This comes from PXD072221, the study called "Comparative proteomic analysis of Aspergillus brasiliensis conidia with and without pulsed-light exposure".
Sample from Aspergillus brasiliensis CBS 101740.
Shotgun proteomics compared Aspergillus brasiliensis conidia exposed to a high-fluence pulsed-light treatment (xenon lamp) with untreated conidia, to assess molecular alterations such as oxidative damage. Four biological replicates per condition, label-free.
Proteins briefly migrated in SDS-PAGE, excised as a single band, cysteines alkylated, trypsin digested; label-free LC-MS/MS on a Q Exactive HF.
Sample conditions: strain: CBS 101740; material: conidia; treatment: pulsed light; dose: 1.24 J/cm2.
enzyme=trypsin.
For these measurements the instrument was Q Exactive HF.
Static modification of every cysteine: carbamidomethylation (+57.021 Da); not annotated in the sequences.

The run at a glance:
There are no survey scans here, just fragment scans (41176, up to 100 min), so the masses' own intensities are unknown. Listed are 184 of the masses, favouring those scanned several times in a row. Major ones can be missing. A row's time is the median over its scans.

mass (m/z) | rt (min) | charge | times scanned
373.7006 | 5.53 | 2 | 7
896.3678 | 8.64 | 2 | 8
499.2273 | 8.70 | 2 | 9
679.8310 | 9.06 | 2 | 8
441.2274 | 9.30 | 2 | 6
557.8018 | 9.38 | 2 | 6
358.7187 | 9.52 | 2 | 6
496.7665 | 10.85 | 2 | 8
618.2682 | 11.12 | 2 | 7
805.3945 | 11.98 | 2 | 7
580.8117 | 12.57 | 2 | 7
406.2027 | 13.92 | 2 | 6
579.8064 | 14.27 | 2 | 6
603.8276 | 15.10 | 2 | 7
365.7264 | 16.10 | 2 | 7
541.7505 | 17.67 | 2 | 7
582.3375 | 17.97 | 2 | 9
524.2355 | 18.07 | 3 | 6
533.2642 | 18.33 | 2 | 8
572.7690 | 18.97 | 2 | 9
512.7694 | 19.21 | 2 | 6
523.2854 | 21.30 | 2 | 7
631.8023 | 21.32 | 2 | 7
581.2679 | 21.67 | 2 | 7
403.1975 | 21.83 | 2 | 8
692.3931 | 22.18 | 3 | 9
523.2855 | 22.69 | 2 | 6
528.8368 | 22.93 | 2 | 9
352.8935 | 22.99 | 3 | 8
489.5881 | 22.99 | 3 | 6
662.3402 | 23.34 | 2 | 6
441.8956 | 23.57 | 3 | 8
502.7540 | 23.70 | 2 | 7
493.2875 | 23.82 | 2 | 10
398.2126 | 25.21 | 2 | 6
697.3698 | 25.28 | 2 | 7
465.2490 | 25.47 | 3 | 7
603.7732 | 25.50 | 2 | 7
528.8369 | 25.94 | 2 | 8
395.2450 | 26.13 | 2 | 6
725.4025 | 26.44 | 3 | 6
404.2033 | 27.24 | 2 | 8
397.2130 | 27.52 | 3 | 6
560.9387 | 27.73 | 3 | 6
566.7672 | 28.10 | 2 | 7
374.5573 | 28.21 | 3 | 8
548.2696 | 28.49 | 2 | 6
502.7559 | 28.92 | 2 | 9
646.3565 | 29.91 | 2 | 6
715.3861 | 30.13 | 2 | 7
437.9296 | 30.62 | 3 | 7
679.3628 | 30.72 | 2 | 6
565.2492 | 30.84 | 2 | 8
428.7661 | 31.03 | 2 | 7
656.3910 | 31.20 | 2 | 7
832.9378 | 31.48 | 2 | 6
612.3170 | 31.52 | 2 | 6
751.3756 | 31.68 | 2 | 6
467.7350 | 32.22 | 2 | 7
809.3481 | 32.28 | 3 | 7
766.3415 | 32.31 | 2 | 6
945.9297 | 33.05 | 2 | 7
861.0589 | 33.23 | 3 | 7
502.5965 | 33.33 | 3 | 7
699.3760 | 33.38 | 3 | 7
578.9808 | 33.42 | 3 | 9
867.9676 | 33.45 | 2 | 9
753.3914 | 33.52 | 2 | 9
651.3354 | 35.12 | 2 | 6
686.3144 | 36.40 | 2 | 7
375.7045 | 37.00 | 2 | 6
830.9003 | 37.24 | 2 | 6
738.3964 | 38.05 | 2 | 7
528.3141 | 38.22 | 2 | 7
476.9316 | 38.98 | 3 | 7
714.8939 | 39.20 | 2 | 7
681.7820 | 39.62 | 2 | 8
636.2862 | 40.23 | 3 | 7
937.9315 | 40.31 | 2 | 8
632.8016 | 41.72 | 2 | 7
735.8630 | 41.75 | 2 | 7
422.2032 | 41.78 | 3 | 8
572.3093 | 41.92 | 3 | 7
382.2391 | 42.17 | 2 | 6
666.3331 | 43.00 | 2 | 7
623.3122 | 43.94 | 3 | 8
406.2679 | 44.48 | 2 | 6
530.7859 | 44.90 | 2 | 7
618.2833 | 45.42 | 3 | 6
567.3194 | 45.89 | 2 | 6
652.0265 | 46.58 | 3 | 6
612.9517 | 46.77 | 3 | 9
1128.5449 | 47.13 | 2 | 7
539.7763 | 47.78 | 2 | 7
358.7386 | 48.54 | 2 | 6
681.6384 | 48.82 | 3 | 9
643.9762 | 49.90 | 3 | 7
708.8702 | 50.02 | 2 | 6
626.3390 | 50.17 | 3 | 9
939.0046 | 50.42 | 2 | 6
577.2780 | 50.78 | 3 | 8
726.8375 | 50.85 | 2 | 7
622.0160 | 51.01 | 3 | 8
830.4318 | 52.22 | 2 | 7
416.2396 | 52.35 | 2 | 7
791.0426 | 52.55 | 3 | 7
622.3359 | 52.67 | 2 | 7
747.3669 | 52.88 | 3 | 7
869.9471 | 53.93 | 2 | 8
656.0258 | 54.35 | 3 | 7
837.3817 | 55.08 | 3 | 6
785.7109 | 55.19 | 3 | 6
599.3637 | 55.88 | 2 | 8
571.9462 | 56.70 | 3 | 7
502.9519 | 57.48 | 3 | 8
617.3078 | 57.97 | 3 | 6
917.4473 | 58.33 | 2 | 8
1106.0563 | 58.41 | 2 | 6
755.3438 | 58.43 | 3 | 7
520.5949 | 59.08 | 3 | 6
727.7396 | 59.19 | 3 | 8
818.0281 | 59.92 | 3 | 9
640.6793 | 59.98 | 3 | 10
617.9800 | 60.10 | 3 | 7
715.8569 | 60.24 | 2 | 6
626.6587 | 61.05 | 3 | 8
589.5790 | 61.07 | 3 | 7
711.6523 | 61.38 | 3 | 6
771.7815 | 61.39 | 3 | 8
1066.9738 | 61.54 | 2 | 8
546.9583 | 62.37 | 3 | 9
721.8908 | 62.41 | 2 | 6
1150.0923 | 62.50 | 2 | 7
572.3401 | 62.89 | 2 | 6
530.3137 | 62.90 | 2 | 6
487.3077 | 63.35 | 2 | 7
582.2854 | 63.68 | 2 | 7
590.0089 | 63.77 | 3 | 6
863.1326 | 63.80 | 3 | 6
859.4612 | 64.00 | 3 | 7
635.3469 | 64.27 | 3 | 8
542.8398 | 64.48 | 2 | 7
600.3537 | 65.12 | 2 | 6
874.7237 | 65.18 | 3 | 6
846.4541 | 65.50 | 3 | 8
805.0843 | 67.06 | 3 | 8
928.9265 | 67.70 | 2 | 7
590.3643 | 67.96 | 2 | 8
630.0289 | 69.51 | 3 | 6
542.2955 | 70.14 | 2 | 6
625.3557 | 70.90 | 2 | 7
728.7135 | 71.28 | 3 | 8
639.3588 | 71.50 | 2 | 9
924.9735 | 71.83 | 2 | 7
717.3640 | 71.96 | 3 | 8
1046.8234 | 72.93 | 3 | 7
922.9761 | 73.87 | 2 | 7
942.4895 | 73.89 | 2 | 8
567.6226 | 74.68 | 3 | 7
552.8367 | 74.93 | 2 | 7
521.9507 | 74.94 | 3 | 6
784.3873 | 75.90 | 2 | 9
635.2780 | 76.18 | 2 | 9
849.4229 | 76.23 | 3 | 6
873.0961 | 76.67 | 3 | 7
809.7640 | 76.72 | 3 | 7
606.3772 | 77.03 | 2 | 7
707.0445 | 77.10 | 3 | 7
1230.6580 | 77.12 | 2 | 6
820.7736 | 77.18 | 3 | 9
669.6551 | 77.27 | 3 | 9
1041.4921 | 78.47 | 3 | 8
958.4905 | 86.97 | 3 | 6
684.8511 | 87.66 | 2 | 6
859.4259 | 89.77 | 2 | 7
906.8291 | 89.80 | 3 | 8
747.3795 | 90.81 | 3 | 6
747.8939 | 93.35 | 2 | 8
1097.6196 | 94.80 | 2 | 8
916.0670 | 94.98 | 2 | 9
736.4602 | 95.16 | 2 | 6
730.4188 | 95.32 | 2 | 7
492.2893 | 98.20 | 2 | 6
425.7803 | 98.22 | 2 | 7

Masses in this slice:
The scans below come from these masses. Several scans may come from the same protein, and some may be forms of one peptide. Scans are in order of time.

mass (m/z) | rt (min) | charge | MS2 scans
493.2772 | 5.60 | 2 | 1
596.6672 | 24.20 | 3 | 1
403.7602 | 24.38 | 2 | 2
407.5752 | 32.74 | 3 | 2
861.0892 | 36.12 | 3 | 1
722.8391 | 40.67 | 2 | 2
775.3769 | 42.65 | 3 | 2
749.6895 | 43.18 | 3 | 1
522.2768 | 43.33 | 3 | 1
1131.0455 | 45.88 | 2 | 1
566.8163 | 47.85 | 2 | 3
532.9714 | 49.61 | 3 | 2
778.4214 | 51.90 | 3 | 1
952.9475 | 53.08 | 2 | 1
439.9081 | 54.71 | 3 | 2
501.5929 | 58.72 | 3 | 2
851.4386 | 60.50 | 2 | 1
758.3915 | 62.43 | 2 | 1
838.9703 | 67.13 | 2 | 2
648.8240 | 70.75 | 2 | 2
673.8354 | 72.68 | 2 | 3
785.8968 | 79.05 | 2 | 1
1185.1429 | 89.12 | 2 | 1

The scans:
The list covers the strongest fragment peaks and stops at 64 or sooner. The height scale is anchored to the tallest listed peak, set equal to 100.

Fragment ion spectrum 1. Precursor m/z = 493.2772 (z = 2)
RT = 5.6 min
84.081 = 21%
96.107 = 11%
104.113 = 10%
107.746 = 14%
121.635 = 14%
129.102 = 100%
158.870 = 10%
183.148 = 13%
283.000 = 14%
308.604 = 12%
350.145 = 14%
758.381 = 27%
Plausible peptides:
  KVPDHVYK [0.60]
Source protein: Cytochrome b5 heme-binding domain-containing protein (ASPBRDRAFT_126574, A0A1L9UHI3), if the peptide is right
Annotated peaks: 84.08 [Imm-K-NH3]; 129.10 [y1-H2O]; 758.38 [y6]

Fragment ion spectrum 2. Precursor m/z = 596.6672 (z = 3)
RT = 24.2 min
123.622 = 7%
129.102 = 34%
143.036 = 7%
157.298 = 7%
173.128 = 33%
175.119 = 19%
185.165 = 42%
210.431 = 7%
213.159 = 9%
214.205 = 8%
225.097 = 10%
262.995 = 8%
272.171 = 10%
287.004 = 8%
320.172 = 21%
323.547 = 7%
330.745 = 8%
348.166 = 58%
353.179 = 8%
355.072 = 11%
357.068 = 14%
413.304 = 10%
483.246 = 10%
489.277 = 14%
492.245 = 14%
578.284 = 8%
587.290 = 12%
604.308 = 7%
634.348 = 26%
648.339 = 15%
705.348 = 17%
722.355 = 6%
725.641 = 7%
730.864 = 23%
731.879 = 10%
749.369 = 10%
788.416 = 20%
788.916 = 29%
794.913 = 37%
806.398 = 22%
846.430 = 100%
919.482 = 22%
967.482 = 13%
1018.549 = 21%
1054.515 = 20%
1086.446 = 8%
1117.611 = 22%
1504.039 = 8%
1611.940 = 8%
Plausible peptides:
  VLDAGSKVVITTDEGKR [0.99]
Source protein: Acetyl-coenzyme A synthetase (ASPBRDRAFT_43884, A0A1L9UH34)
Annotated peaks: 175.12 [y1]; 185.17 [a2]; 213.16 [b2]; 353.18 [y6++]; 489.28 [y4]; 604.31 [y5]; 705.35 [y6]; 788.42 [y15++]; 788.92 [y15++ isotope]; 806.40 [y7]; 919.48 [y8]; 1018.55 [y9]; 1117.61 [y10]

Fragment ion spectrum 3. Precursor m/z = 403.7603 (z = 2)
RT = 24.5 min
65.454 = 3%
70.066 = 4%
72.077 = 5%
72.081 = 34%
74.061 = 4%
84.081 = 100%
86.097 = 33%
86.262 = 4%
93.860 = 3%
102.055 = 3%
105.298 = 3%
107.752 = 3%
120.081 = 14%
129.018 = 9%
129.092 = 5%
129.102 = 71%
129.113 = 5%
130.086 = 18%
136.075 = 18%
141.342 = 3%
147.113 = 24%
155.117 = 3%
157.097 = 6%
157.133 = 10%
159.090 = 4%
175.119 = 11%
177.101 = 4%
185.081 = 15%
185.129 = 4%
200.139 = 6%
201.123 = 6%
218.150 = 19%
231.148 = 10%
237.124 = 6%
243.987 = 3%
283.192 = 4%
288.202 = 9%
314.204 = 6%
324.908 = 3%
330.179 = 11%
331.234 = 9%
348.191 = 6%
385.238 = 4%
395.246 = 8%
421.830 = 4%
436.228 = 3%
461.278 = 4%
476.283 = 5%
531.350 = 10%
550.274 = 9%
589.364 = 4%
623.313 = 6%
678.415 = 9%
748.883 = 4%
Plausible peptides:
  KFSLLAK [0.98]
Source protein: Uncharacterized protein (ASPBRDRAFT_193969, A0A1L9UUE7)
Annotated peaks: 84.08 [Imm-K-NH3]; 86.10 [Imm-L/I]; 120.08 [Imm-F]; 129.10 [y1-H2O]; 130.09 [y1-NH3]; 147.11 [y1]; 200.14 [y2-H2O]; 201.12 [y2-NH3]; 218.15 [y2]; 314.20 [y3-NH3]; 330.18 [internal-FSL-H2O]; 331.23 [y3]; 348.19 [internal-FSL]; 395.25 [precursor-NH3++]; 461.28 [internal-FSLL]; 476.28 [b4]; 531.35 [y5]; 678.42 [y6]

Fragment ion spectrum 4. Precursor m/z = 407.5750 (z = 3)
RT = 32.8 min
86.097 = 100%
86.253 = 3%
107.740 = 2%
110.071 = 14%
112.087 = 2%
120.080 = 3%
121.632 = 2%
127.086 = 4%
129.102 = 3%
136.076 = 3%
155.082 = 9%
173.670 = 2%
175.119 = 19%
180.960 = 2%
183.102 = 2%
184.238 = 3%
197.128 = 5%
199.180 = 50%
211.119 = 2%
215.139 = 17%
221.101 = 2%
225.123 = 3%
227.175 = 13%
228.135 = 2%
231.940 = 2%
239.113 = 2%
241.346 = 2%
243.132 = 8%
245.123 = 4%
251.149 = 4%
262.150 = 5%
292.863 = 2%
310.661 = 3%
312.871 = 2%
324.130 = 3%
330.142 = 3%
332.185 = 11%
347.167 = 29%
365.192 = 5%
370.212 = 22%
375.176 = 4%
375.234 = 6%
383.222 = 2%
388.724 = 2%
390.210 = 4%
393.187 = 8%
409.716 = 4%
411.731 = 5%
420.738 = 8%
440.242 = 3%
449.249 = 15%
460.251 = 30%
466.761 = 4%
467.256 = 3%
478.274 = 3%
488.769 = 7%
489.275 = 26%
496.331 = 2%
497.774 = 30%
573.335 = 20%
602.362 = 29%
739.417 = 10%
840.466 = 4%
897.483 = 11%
Plausible peptides:
  ILPGTHLNLSR [0.99]
Source protein: Uncharacterized protein (ASPBRDRAFT_193969, A0A1L9UUE7)
Annotated peaks: 86.10 [Imm-L/I]; 110.07 [Imm-H]; 112.09 [Imm-R-NH3]; 127.09 [internal-PG-CO]; 155.08 [internal-PG]; 175.12 [y1]; 199.18 [a2]; 211.12 [internal-TH-CO]; 221.10 [internal-TH-H2O]; 227.18 [b2]; 228.14 [internal-LN]; 239.11 [internal-TH]; 245.12 [y2-NH3]; 251.15 [internal-HL]; 262.15 [y2]; 332.19 [y9+++]; 365.19 [internal-HLN]; 370.21 [y6++]; 375.23 [y3]; 393.19 [internal-PGTH]; 411.73 [y7-H2O++]; 420.74 [y7++]; 440.24 [y8-H2O++]; 449.25 [y8++]; 478.27 [internal-HLNL]; 488.77 [y9-H2O++]; 489.28 [y4]; 497.77 [y9++]; 602.36 [y5]; 739.42 [y6]; 840.47 [y7]; 897.48 [y8]

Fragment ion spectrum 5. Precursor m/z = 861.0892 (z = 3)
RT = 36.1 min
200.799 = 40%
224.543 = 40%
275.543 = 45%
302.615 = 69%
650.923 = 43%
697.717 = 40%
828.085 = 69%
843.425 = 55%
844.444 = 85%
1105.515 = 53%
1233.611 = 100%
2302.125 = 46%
Plausible peptides:
  YPGPSYAQIQKDPEYPESVREK [0.60]
Source protein: BTB domain transcription factor (ASPBRDRAFT_178093, A0A1L9UKB6), if the peptide is right
Annotated peaks: 844.44 [y7]; 1105.52 [b10]; 1233.61 [b11]

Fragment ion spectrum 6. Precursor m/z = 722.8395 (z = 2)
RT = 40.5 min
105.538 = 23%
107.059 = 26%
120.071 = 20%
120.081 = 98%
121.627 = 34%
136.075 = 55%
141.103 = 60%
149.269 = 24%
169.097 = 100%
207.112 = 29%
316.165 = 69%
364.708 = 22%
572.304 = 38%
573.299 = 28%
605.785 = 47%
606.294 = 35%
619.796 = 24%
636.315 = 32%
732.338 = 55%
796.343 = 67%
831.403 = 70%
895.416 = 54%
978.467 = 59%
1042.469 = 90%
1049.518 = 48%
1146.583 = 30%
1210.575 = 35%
Plausible peptides:
  YAPAFVCQSVM(ox)R [0.90]
Source protein: Uncharacterized protein (ASPBRDRAFT_193969, A0A1L9UUE7)
Annotated peaks: 120.08 [Imm-F]; 136.08 [Imm-Y]; 207.11 [a2]; 316.17 [internal-PAF]; 605.79 [y10++]; 636.32 [y5]; 796.34 [y6]; 895.42 [y7]; 1042.47 [y8]; 1049.52 [y9-CH4SO]; 1210.58 [y10]

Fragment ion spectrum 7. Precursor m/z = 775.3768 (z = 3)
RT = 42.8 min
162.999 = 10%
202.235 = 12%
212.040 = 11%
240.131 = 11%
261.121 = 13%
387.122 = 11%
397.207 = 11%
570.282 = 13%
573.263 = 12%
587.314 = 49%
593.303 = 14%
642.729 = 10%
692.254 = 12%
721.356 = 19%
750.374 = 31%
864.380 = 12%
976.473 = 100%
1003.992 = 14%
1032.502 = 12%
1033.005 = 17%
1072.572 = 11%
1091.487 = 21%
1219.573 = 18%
Plausible peptides:
  YPGPSYAQIQKDPEYPESVR [0.90]
Source protein: BTB domain transcription factor (ASPBRDRAFT_178093, A0A1L9UKB6)
Annotated peaks: 261.12 [b2]; 570.28 [y5-NH3]; 573.26 [internal-PGPSYA]; 587.31 [y5]; 750.37 [y6]; 864.38 [b8]; 976.47 [y8]; 1003.99 [y17++]; 1032.50 [y18++]; 1033.01 [y18++ isotope]; 1091.49 [y9]; 1219.57 [y10]

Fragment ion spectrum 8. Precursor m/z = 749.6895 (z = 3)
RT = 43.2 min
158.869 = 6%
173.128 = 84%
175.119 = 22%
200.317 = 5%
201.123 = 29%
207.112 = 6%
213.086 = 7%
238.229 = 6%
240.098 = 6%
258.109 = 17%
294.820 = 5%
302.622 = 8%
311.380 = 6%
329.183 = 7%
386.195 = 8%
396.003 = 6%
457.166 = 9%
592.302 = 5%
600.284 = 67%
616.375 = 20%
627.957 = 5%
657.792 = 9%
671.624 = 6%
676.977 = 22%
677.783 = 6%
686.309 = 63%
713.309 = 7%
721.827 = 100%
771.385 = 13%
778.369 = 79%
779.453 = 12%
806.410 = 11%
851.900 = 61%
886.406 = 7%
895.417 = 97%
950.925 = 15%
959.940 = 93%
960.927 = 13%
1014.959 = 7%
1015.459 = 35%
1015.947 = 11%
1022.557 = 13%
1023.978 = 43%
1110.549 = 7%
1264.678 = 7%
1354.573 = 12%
Plausible peptides:
  SLQESFIAGDTYETSTRGER [0.99]
Source protein: BTB domain transcription factor (ASPBRDRAFT_178093, A0A1L9UKB6)
Annotated peaks: 173.13 [a2]; 175.12 [y1]; 201.12 [b2]; 240.10 [internal-QE-H2O]; 258.11 [internal-QE]; 329.18 [b3]; 600.28 [y10++]; 657.79 [y11++]; 686.31 [y12++]; 713.31 [y13-NH3++]; 721.83 [y13++]; 778.37 [y14++]; 806.41 [y7]; 851.90 [y15++]; 886.41 [y16-H2O++]; 895.42 [y16++]; 950.93 [y17-H2O++]; 959.94 [y17++]; 1014.96 [y18-H2O++]; 1015.46 [y18-NH3++]; 1023.98 [y18++]; 1354.57 [y12-NH3]

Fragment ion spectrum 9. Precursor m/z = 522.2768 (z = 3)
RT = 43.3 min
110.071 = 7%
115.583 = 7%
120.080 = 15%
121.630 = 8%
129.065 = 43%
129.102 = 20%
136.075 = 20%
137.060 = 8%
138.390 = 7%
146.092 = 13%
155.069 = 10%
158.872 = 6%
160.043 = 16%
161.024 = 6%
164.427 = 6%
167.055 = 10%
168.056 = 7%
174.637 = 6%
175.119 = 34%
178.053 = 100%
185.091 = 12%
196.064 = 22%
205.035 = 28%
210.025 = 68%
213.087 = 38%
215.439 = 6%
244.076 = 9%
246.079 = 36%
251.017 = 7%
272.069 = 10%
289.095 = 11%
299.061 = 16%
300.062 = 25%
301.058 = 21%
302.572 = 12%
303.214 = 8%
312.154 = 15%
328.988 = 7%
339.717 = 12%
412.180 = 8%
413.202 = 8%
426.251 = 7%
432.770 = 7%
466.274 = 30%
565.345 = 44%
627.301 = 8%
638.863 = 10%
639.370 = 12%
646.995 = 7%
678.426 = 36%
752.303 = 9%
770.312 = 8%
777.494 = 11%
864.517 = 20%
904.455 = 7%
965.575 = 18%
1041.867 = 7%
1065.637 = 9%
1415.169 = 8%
Plausible peptides:
  QCPDVTSVLVYKR [0.99]
Source protein: Acetyl-coenzyme A synthetase (ASPBRDRAFT_43884, A0A1L9UH34)
Annotated peaks: 136.08 [Imm-Y]; 175.12 [y1]; 272.07 [b2-NH3]; 289.10 [b2]; 303.21 [y2]; 312.15 [internal-PDV]; 339.72 [y5++]; 413.20 [internal-PDVT]; 432.77 [y7++]; 466.27 [y3]; 565.35 [y4]; 638.86 [y11++]; 639.37 [y11++ isotope]; 678.43 [y5]; 770.31 [b7-H2O]; 777.49 [y6]; 864.52 [y7]; 965.58 [y8]

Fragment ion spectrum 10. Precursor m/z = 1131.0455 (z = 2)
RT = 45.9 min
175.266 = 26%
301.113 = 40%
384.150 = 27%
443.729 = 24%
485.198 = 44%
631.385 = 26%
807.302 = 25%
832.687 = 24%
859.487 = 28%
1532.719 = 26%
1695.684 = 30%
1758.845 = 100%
Plausible peptides:
  DNATTPEDSLDTAALDQKVEK [0.60]
Source protein: Uncharacterized protein (ASPBRDRAFT_193969, A0A1L9UUE7), if the peptide is right
Annotated peaks: 301.11 [b3]; 384.15 [b4-H2O]; 485.20 [b5-H2O]; 631.39 [y5]; 859.49 [y7]; 1758.85 [y16]

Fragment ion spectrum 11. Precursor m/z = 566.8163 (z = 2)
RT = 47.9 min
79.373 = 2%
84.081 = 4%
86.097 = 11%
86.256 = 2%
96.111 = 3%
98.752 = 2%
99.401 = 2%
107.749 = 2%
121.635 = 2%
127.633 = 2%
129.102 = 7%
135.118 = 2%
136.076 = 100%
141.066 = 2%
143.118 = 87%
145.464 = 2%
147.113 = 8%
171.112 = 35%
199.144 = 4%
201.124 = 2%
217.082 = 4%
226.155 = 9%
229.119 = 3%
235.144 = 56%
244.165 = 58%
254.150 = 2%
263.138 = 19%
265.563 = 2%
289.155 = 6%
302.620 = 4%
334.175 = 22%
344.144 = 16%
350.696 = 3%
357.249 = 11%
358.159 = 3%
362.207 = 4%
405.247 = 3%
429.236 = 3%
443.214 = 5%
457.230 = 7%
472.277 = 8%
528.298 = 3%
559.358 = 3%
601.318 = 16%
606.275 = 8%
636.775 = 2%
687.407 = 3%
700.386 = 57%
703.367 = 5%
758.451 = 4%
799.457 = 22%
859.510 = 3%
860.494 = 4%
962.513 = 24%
Plausible peptides:
  AVYVVEDLPK [0.99]
Source protein: Acetyl-coenzyme A synthetase (ASPBRDRAFT_43884, A0A1L9UH34)
Annotated peaks: 84.08 [Imm-K-NH3]; 86.10 [Imm-L/I]; 129.10 [y1-H2O]; 136.08 [Imm-Y]; 143.12 [a2]; 147.11 [y1]; 171.11 [b2]; 199.14 [internal-VV]; 201.12 [internal-VE-CO]; 226.16 [y2-H2O]; 229.12 [internal-VE]; 235.14 [internal-VY-CO]; 244.17 [y2]; 263.14 [internal-VY]; 334.18 [b3]; 344.14 [internal-VED]; 350.70 [y6++]; 357.25 [y3]; 358.16 [internal-EDL]; 362.21 [internal-VYV]; 443.21 [internal-VVED]; 457.23 [internal-VEDL]; 472.28 [y4]; 601.32 [y5]; 700.39 [y6]; 799.46 [y7]; 962.51 [y8]

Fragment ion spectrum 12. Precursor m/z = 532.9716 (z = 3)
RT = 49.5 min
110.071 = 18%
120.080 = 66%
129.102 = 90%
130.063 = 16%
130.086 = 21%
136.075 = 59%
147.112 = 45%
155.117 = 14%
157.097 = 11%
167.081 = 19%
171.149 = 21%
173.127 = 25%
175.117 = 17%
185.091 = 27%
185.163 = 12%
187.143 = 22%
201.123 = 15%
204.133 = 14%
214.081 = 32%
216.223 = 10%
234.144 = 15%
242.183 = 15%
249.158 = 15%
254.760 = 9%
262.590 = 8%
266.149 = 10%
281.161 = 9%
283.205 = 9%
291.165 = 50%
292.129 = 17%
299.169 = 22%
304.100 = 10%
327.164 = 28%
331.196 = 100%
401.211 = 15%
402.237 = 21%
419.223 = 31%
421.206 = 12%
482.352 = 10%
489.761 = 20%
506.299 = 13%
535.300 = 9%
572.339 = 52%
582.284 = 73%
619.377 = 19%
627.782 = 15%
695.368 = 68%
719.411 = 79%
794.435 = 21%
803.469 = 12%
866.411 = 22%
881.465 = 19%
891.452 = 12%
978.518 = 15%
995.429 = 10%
Plausible peptides:
  LKYTIPSVIYQSGK [0.99]
Source protein: Uncharacterized protein (ASPBRDRAFT_193969, A0A1L9UUE7)
Annotated peaks: 129.10 [y1-H2O]; 130.09 [y1-NH3]; 136.08 [Imm-Y]; 147.11 [y1]; 204.13 [y2]; 242.18 [b2]; 291.17 [y3]; 401.21 [y4-H2O]; 402.24 [b7++]; 419.22 [y4]; 489.76 [y9++]; 506.30 [b4]; 582.28 [y5]; 619.38 [b5]; 695.37 [y6]; 794.44 [y7]; 803.47 [b7]; 881.47 [y8]; 978.52 [y9]

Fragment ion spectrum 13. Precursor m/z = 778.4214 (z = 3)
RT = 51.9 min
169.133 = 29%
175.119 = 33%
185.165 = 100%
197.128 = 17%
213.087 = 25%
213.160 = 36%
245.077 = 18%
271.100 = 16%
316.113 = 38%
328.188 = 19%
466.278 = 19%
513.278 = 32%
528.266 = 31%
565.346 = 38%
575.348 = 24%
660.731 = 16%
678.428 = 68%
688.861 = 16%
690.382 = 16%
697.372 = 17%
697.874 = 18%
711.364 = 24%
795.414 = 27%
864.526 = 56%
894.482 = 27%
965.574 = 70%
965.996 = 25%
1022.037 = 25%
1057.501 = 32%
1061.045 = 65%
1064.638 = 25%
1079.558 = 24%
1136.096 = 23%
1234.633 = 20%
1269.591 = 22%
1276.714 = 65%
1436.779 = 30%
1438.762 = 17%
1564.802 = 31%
Compared with scan 9, the neutral mass is about 768.43 Da heavier. The peaks in common include scan 9's y1, y3, y4, y5, y7 and y8.
Plausible peptides:
  IVDEALKQCPDVTSVLVYKR [0.99]
Source protein: Acetyl-coenzyme A synthetase (ASPBRDRAFT_43884, A0A1L9UH34)
Annotated peaks: 175.12 [y1]; 185.17 [a2]; 213.09 [internal-PD]; 213.16 [b2]; 245.08 [internal-DE]; 316.11 [internal-DEA]; 328.19 [b3]; 466.28 [y3]; 528.27 [b5]; 565.35 [y4]; 678.43 [y5]; 864.53 [y7]; 894.48 [y15-H2O++]; 965.57 [y8]; 1061.05 [y18++]; 1064.64 [y9]; 1269.59 [b11]; 1276.71 [y11]; 1436.78 [y12]; 1564.80 [y13]

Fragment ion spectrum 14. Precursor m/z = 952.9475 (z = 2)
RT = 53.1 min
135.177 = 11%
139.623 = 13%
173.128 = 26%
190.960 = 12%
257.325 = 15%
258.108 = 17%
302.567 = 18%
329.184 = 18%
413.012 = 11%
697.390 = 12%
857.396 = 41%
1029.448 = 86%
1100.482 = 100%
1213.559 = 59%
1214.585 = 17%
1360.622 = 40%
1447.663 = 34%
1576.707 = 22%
Plausible peptides:
  SLQESFIAGDTYETSTR [0.90]
Source protein: BTB domain transcription factor (ASPBRDRAFT_178093, A0A1L9UKB6)
Annotated peaks: 173.13 [a2]; 258.11 [internal-QE]; 329.18 [b3]; 857.40 [y7]; 1029.45 [y9]; 1100.48 [y10]; 1213.56 [y11]; 1360.62 [y12]; 1447.66 [y13]; 1576.71 [y14]

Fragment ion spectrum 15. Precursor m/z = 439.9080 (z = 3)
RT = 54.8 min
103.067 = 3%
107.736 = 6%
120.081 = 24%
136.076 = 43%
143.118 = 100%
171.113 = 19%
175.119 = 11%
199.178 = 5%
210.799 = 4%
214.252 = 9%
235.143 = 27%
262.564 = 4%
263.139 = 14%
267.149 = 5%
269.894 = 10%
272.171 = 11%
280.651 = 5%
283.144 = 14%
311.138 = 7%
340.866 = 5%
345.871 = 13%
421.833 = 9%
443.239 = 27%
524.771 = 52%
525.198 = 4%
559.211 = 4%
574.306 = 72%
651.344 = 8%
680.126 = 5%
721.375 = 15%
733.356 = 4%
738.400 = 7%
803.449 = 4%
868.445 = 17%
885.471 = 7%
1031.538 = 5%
Plausible peptides:
  GIVYFFYRPR [0.99]
Source protein: BTB domain transcription factor (ASPBRDRAFT_178093, A0A1L9UKB6)
Annotated peaks: 120.08 [Imm-F]; 136.08 [Imm-Y]; 143.12 [a2]; 171.11 [b2]; 175.12 [y1]; 235.14 [internal-VY-CO]; 263.14 [internal-VY]; 272.17 [y2]; 283.14 [internal-YF-CO]; 311.14 [internal-YF]; 443.24 [y6++]; 524.77 [y7++]; 574.31 [y8++]; 721.38 [y5-NH3]; 738.40 [y5]; 868.45 [y6-NH3]; 885.47 [y6]

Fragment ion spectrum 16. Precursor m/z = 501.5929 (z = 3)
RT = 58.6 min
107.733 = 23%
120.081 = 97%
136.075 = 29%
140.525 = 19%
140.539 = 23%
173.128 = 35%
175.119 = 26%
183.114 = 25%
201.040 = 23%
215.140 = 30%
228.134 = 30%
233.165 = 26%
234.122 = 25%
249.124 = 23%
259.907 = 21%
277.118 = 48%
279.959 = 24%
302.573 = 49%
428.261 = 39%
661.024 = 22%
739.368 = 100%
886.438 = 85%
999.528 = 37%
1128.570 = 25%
Plausible peptides:
  LNFELFGSYEKR [0.99]
Source protein: Uncharacterized protein (ASPBRDRAFT_193969, A0A1L9UUE7)
Annotated peaks: 120.08 [Imm-F]; 136.08 [Imm-Y]; 175.12 [y1]; 228.13 [b2]; 249.12 [internal-FE-CO]; 277.12 [internal-FE]; 739.37 [y6]; 886.44 [y7]; 999.53 [y8]; 1128.57 [y9]

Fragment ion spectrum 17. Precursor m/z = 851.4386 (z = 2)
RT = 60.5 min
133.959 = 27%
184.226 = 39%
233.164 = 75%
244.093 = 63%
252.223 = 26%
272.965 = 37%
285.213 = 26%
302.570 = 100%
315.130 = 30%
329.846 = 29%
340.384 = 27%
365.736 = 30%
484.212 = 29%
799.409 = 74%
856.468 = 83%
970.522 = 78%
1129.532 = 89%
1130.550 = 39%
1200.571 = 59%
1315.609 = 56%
Plausible peptides:
  FIEENVNPADAEILK [0.90]
Source protein: Uncharacterized protein (ASPBRDRAFT_341015, A0A1L9U753)
Annotated peaks: 233.16 [a2]; 856.47 [y8]; 970.52 [y9]; 1129.53 [b10]; 1200.57 [b11]

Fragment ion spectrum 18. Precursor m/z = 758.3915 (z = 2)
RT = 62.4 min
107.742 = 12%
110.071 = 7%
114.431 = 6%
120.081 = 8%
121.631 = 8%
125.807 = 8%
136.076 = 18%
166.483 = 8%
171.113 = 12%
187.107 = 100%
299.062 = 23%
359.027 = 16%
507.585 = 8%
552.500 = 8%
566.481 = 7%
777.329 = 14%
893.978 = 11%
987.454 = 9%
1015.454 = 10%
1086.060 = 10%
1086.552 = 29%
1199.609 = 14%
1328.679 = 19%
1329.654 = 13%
Plausible peptides: none found

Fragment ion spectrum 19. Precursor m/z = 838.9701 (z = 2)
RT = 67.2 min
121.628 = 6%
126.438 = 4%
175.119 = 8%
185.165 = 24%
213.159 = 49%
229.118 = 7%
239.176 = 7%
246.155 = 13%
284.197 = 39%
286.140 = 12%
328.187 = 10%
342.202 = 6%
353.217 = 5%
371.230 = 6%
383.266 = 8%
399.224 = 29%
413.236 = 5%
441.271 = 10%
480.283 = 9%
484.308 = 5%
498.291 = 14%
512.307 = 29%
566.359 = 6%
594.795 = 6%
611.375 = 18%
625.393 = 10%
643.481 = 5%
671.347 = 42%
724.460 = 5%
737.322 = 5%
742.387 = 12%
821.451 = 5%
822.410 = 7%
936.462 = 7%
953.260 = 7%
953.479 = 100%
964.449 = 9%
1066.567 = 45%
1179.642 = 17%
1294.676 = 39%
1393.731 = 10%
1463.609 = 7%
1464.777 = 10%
Plausible peptides: not identified

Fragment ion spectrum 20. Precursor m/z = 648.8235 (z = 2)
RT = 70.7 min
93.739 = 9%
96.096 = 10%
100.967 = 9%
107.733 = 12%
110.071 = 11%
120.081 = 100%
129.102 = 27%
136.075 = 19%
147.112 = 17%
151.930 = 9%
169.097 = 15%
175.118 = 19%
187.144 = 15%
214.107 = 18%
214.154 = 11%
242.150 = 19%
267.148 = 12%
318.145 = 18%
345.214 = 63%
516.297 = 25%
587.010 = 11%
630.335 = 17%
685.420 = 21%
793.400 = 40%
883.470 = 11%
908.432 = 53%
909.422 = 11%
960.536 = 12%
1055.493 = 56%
Plausible peptides:
  GAIFDYNPLMR [0.99]
Source protein: Uncharacterized protein (ASPBRDRAFT_193969, A0A1L9UUE7)
Annotated peaks: 120.08 [Imm-F]; 136.08 [Imm-Y]; 175.12 [y1]; 214.15 [a3]; 242.15 [b3]; 516.30 [y4]; 630.34 [y5]; 793.40 [y6]; 908.43 [y7]; 1055.49 [y8]

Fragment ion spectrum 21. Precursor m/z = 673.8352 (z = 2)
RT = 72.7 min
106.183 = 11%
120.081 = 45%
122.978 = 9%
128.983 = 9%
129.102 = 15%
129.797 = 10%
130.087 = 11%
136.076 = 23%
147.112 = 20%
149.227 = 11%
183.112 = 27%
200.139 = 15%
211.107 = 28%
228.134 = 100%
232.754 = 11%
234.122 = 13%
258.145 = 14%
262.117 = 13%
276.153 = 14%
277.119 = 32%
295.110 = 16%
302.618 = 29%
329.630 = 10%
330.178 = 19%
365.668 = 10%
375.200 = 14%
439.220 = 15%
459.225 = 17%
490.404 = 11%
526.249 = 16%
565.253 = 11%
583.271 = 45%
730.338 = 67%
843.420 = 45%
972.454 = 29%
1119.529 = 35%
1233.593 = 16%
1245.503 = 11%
Relative to scan 16, the neutral mass is about 156.10 Da lighter. Shared peaks include scan 16's b2. Moved by the same mass: that scan's y6 to 583.27 (y5 here), y7 to 730.34 (y6 here), y8 to 843.42 (y7 here), y9 to 972.45 (y8 here).
Plausible peptides:
  LNFELFGSYEK [0.99]
Source protein: Uncharacterized protein (ASPBRDRAFT_193969, A0A1L9UUE7)
Annotated peaks: 120.08 [Imm-F]; 129.10 [y1-H2O]; 130.09 [y1-NH3]; 136.08 [Imm-Y]; 147.11 [y1]; 200.14 [a2]; 211.11 [b2-NH3]; 228.13 [b2]; 234.12 [internal-NF-CO]; 258.15 [y2-H2O]; 262.12 [internal-NF]; 276.15 [y2]; 277.12 [internal-FE]; 365.67 [y6++]; 375.20 [b3]; 439.22 [y3]; 526.25 [y4]; 565.25 [y5-H2O]; 583.27 [y5]; 730.34 [y6]; 843.42 [y7]; 972.45 [y8]; 1119.53 [y9]

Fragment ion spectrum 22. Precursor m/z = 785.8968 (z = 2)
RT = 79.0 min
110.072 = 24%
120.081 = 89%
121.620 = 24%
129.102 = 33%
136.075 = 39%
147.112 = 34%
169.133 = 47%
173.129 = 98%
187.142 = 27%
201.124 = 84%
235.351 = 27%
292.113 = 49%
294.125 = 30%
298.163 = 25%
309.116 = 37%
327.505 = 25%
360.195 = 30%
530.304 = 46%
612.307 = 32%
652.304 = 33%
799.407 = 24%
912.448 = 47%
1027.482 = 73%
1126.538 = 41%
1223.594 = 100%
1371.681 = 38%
Plausible peptides:
  TVFPVDFIYEGQR [0.99]
Source protein: Uncharacterized protein (ASPBRDRAFT_341015, A0A1L9U753)
Annotated peaks: 120.08 [Imm-F]; 136.08 [Imm-Y]; 173.13 [a2]; 201.12 [b2]; 360.20 [y3]; 612.31 [y10++]; 652.30 [y5]; 912.45 [y7]; 1027.48 [y8]; 1126.54 [y9]; 1223.59 [y10]

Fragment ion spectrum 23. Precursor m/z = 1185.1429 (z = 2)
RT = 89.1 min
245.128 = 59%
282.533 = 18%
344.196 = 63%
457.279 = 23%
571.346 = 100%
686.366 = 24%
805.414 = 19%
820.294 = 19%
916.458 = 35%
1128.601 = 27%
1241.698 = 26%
Plausible peptides:
  SIPFVLDADGLLLVTEDPDLVK [0.60]
Source protein: ATP-dependent (S)-NAD(P)H-hydrate dehydratase (ASPBRDRAFT_43228, A0A1L9UJJ7), if the peptide is right
Annotated peaks: 245.13 [internal-PF]; 344.20 [internal-PFV]; 457.28 [internal-IPFV]; 571.35 [y5]; 686.37 [y6]; 916.46 [y8]; 1128.60 [b11]; 1241.70 [b12]

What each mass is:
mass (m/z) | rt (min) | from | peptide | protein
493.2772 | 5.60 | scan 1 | KVPDHVYK (uncertain) | Cytochrome b5 heme-binding domain-containing protein (A0A1L9UHI3), if the peptide is right
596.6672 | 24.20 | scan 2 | VLDAGSKVVITTDEGKR | Acetyl-coenzyme A synthetase (A0A1L9UH34)
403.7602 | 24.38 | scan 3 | KFSLLAK | Uncharacterized protein (A0A1L9UUE7)
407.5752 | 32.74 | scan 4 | ILPGTHLNLSR | Uncharacterized protein (A0A1L9UUE7)
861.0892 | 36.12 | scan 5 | YPGPSYAQIQKDPEYPESVREK (uncertain) | BTB domain transcription factor (A0A1L9UKB6), if the peptide is right
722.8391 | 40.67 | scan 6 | YAPAFVCQSVM(ox)R | Uncharacterized protein (A0A1L9UUE7)
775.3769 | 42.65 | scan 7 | YPGPSYAQIQKDPEYPESVR | BTB domain transcription factor (A0A1L9UKB6)
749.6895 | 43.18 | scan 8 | SLQESFIAGDTYETSTRGER | BTB domain transcription factor (A0A1L9UKB6)
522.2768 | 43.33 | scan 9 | QCPDVTSVLVYKR | Acetyl-coenzyme A synthetase (A0A1L9UH34)
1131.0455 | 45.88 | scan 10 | DNATTPEDSLDTAALDQKVEK (uncertain) | Uncharacterized protein (A0A1L9UUE7), if the peptide is right
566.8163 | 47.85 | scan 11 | AVYVVEDLPK | Acetyl-coenzyme A synthetase (A0A1L9UH34)
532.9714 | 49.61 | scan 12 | LKYTIPSVIYQSGK | Uncharacterized protein (A0A1L9UUE7)
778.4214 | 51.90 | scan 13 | IVDEALKQCPDVTSVLVYKR | Acetyl-coenzyme A synthetase (A0A1L9UH34)
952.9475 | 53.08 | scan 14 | SLQESFIAGDTYETSTR | BTB domain transcription factor (A0A1L9UKB6)
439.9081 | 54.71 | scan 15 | GIVYFFYRPR | BTB domain transcription factor (A0A1L9UKB6)
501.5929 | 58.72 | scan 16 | LNFELFGSYEKR | Uncharacterized protein (A0A1L9UUE7)
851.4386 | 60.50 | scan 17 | FIEENVNPADAEILK | Uncharacterized protein (A0A1L9U753)
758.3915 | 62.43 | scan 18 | unknown | -
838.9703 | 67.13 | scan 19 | unknown | -
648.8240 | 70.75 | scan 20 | GAIFDYNPLMR | Uncharacterized protein (A0A1L9UUE7)
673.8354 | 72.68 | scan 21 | LNFELFGSYEK | Uncharacterized protein (A0A1L9UUE7)
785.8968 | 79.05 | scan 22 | TVFPVDFIYEGQR | Uncharacterized protein (A0A1L9U753)
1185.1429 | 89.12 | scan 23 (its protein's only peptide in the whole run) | SIPFVLDADGLLLVTEDPDLVK (uncertain) | ATP-dependent (S)-NAD(P)H-hydrate dehydratase (A0A1L9UJJ7), if the peptide is right (rests on one peptide)

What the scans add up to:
- Scans 2, 9, 11 and 13: 4 peptides of Acetyl-coenzyme A synthetase (ASPBRDRAFT_43884, A0A1L9UH34). These scans cover residues 195-211, 221-240 and 614-623 of its 670 residues.
- Scans 3, 4, 6, 12, 16, 20 and 21: 7 peptides of Uncharacterized protein (ASPBRDRAFT_193969, A0A1L9UUE7). These scans cover residues 364-374, 561-572, 615-621, 885-895, 1026-1037 and 1571-1584 of its 1728 residues. Scan 10 may belong here too.
- Scans 7, 8, 14 and 15: 4 peptides of BTB domain transcription factor (ASPBRDRAFT_178093, A0A1L9UKB6). These scans cover residues 376-385, 457-476 and 534-553 of its 649 residues. Scan 5 may belong here too.
- Scans 17 and 22: 2 peptides of Uncharacterized protein (ASPBRDRAFT_341015, A0A1L9U753). These scans cover residues 605-617 and 876-890 of its 2283 residues.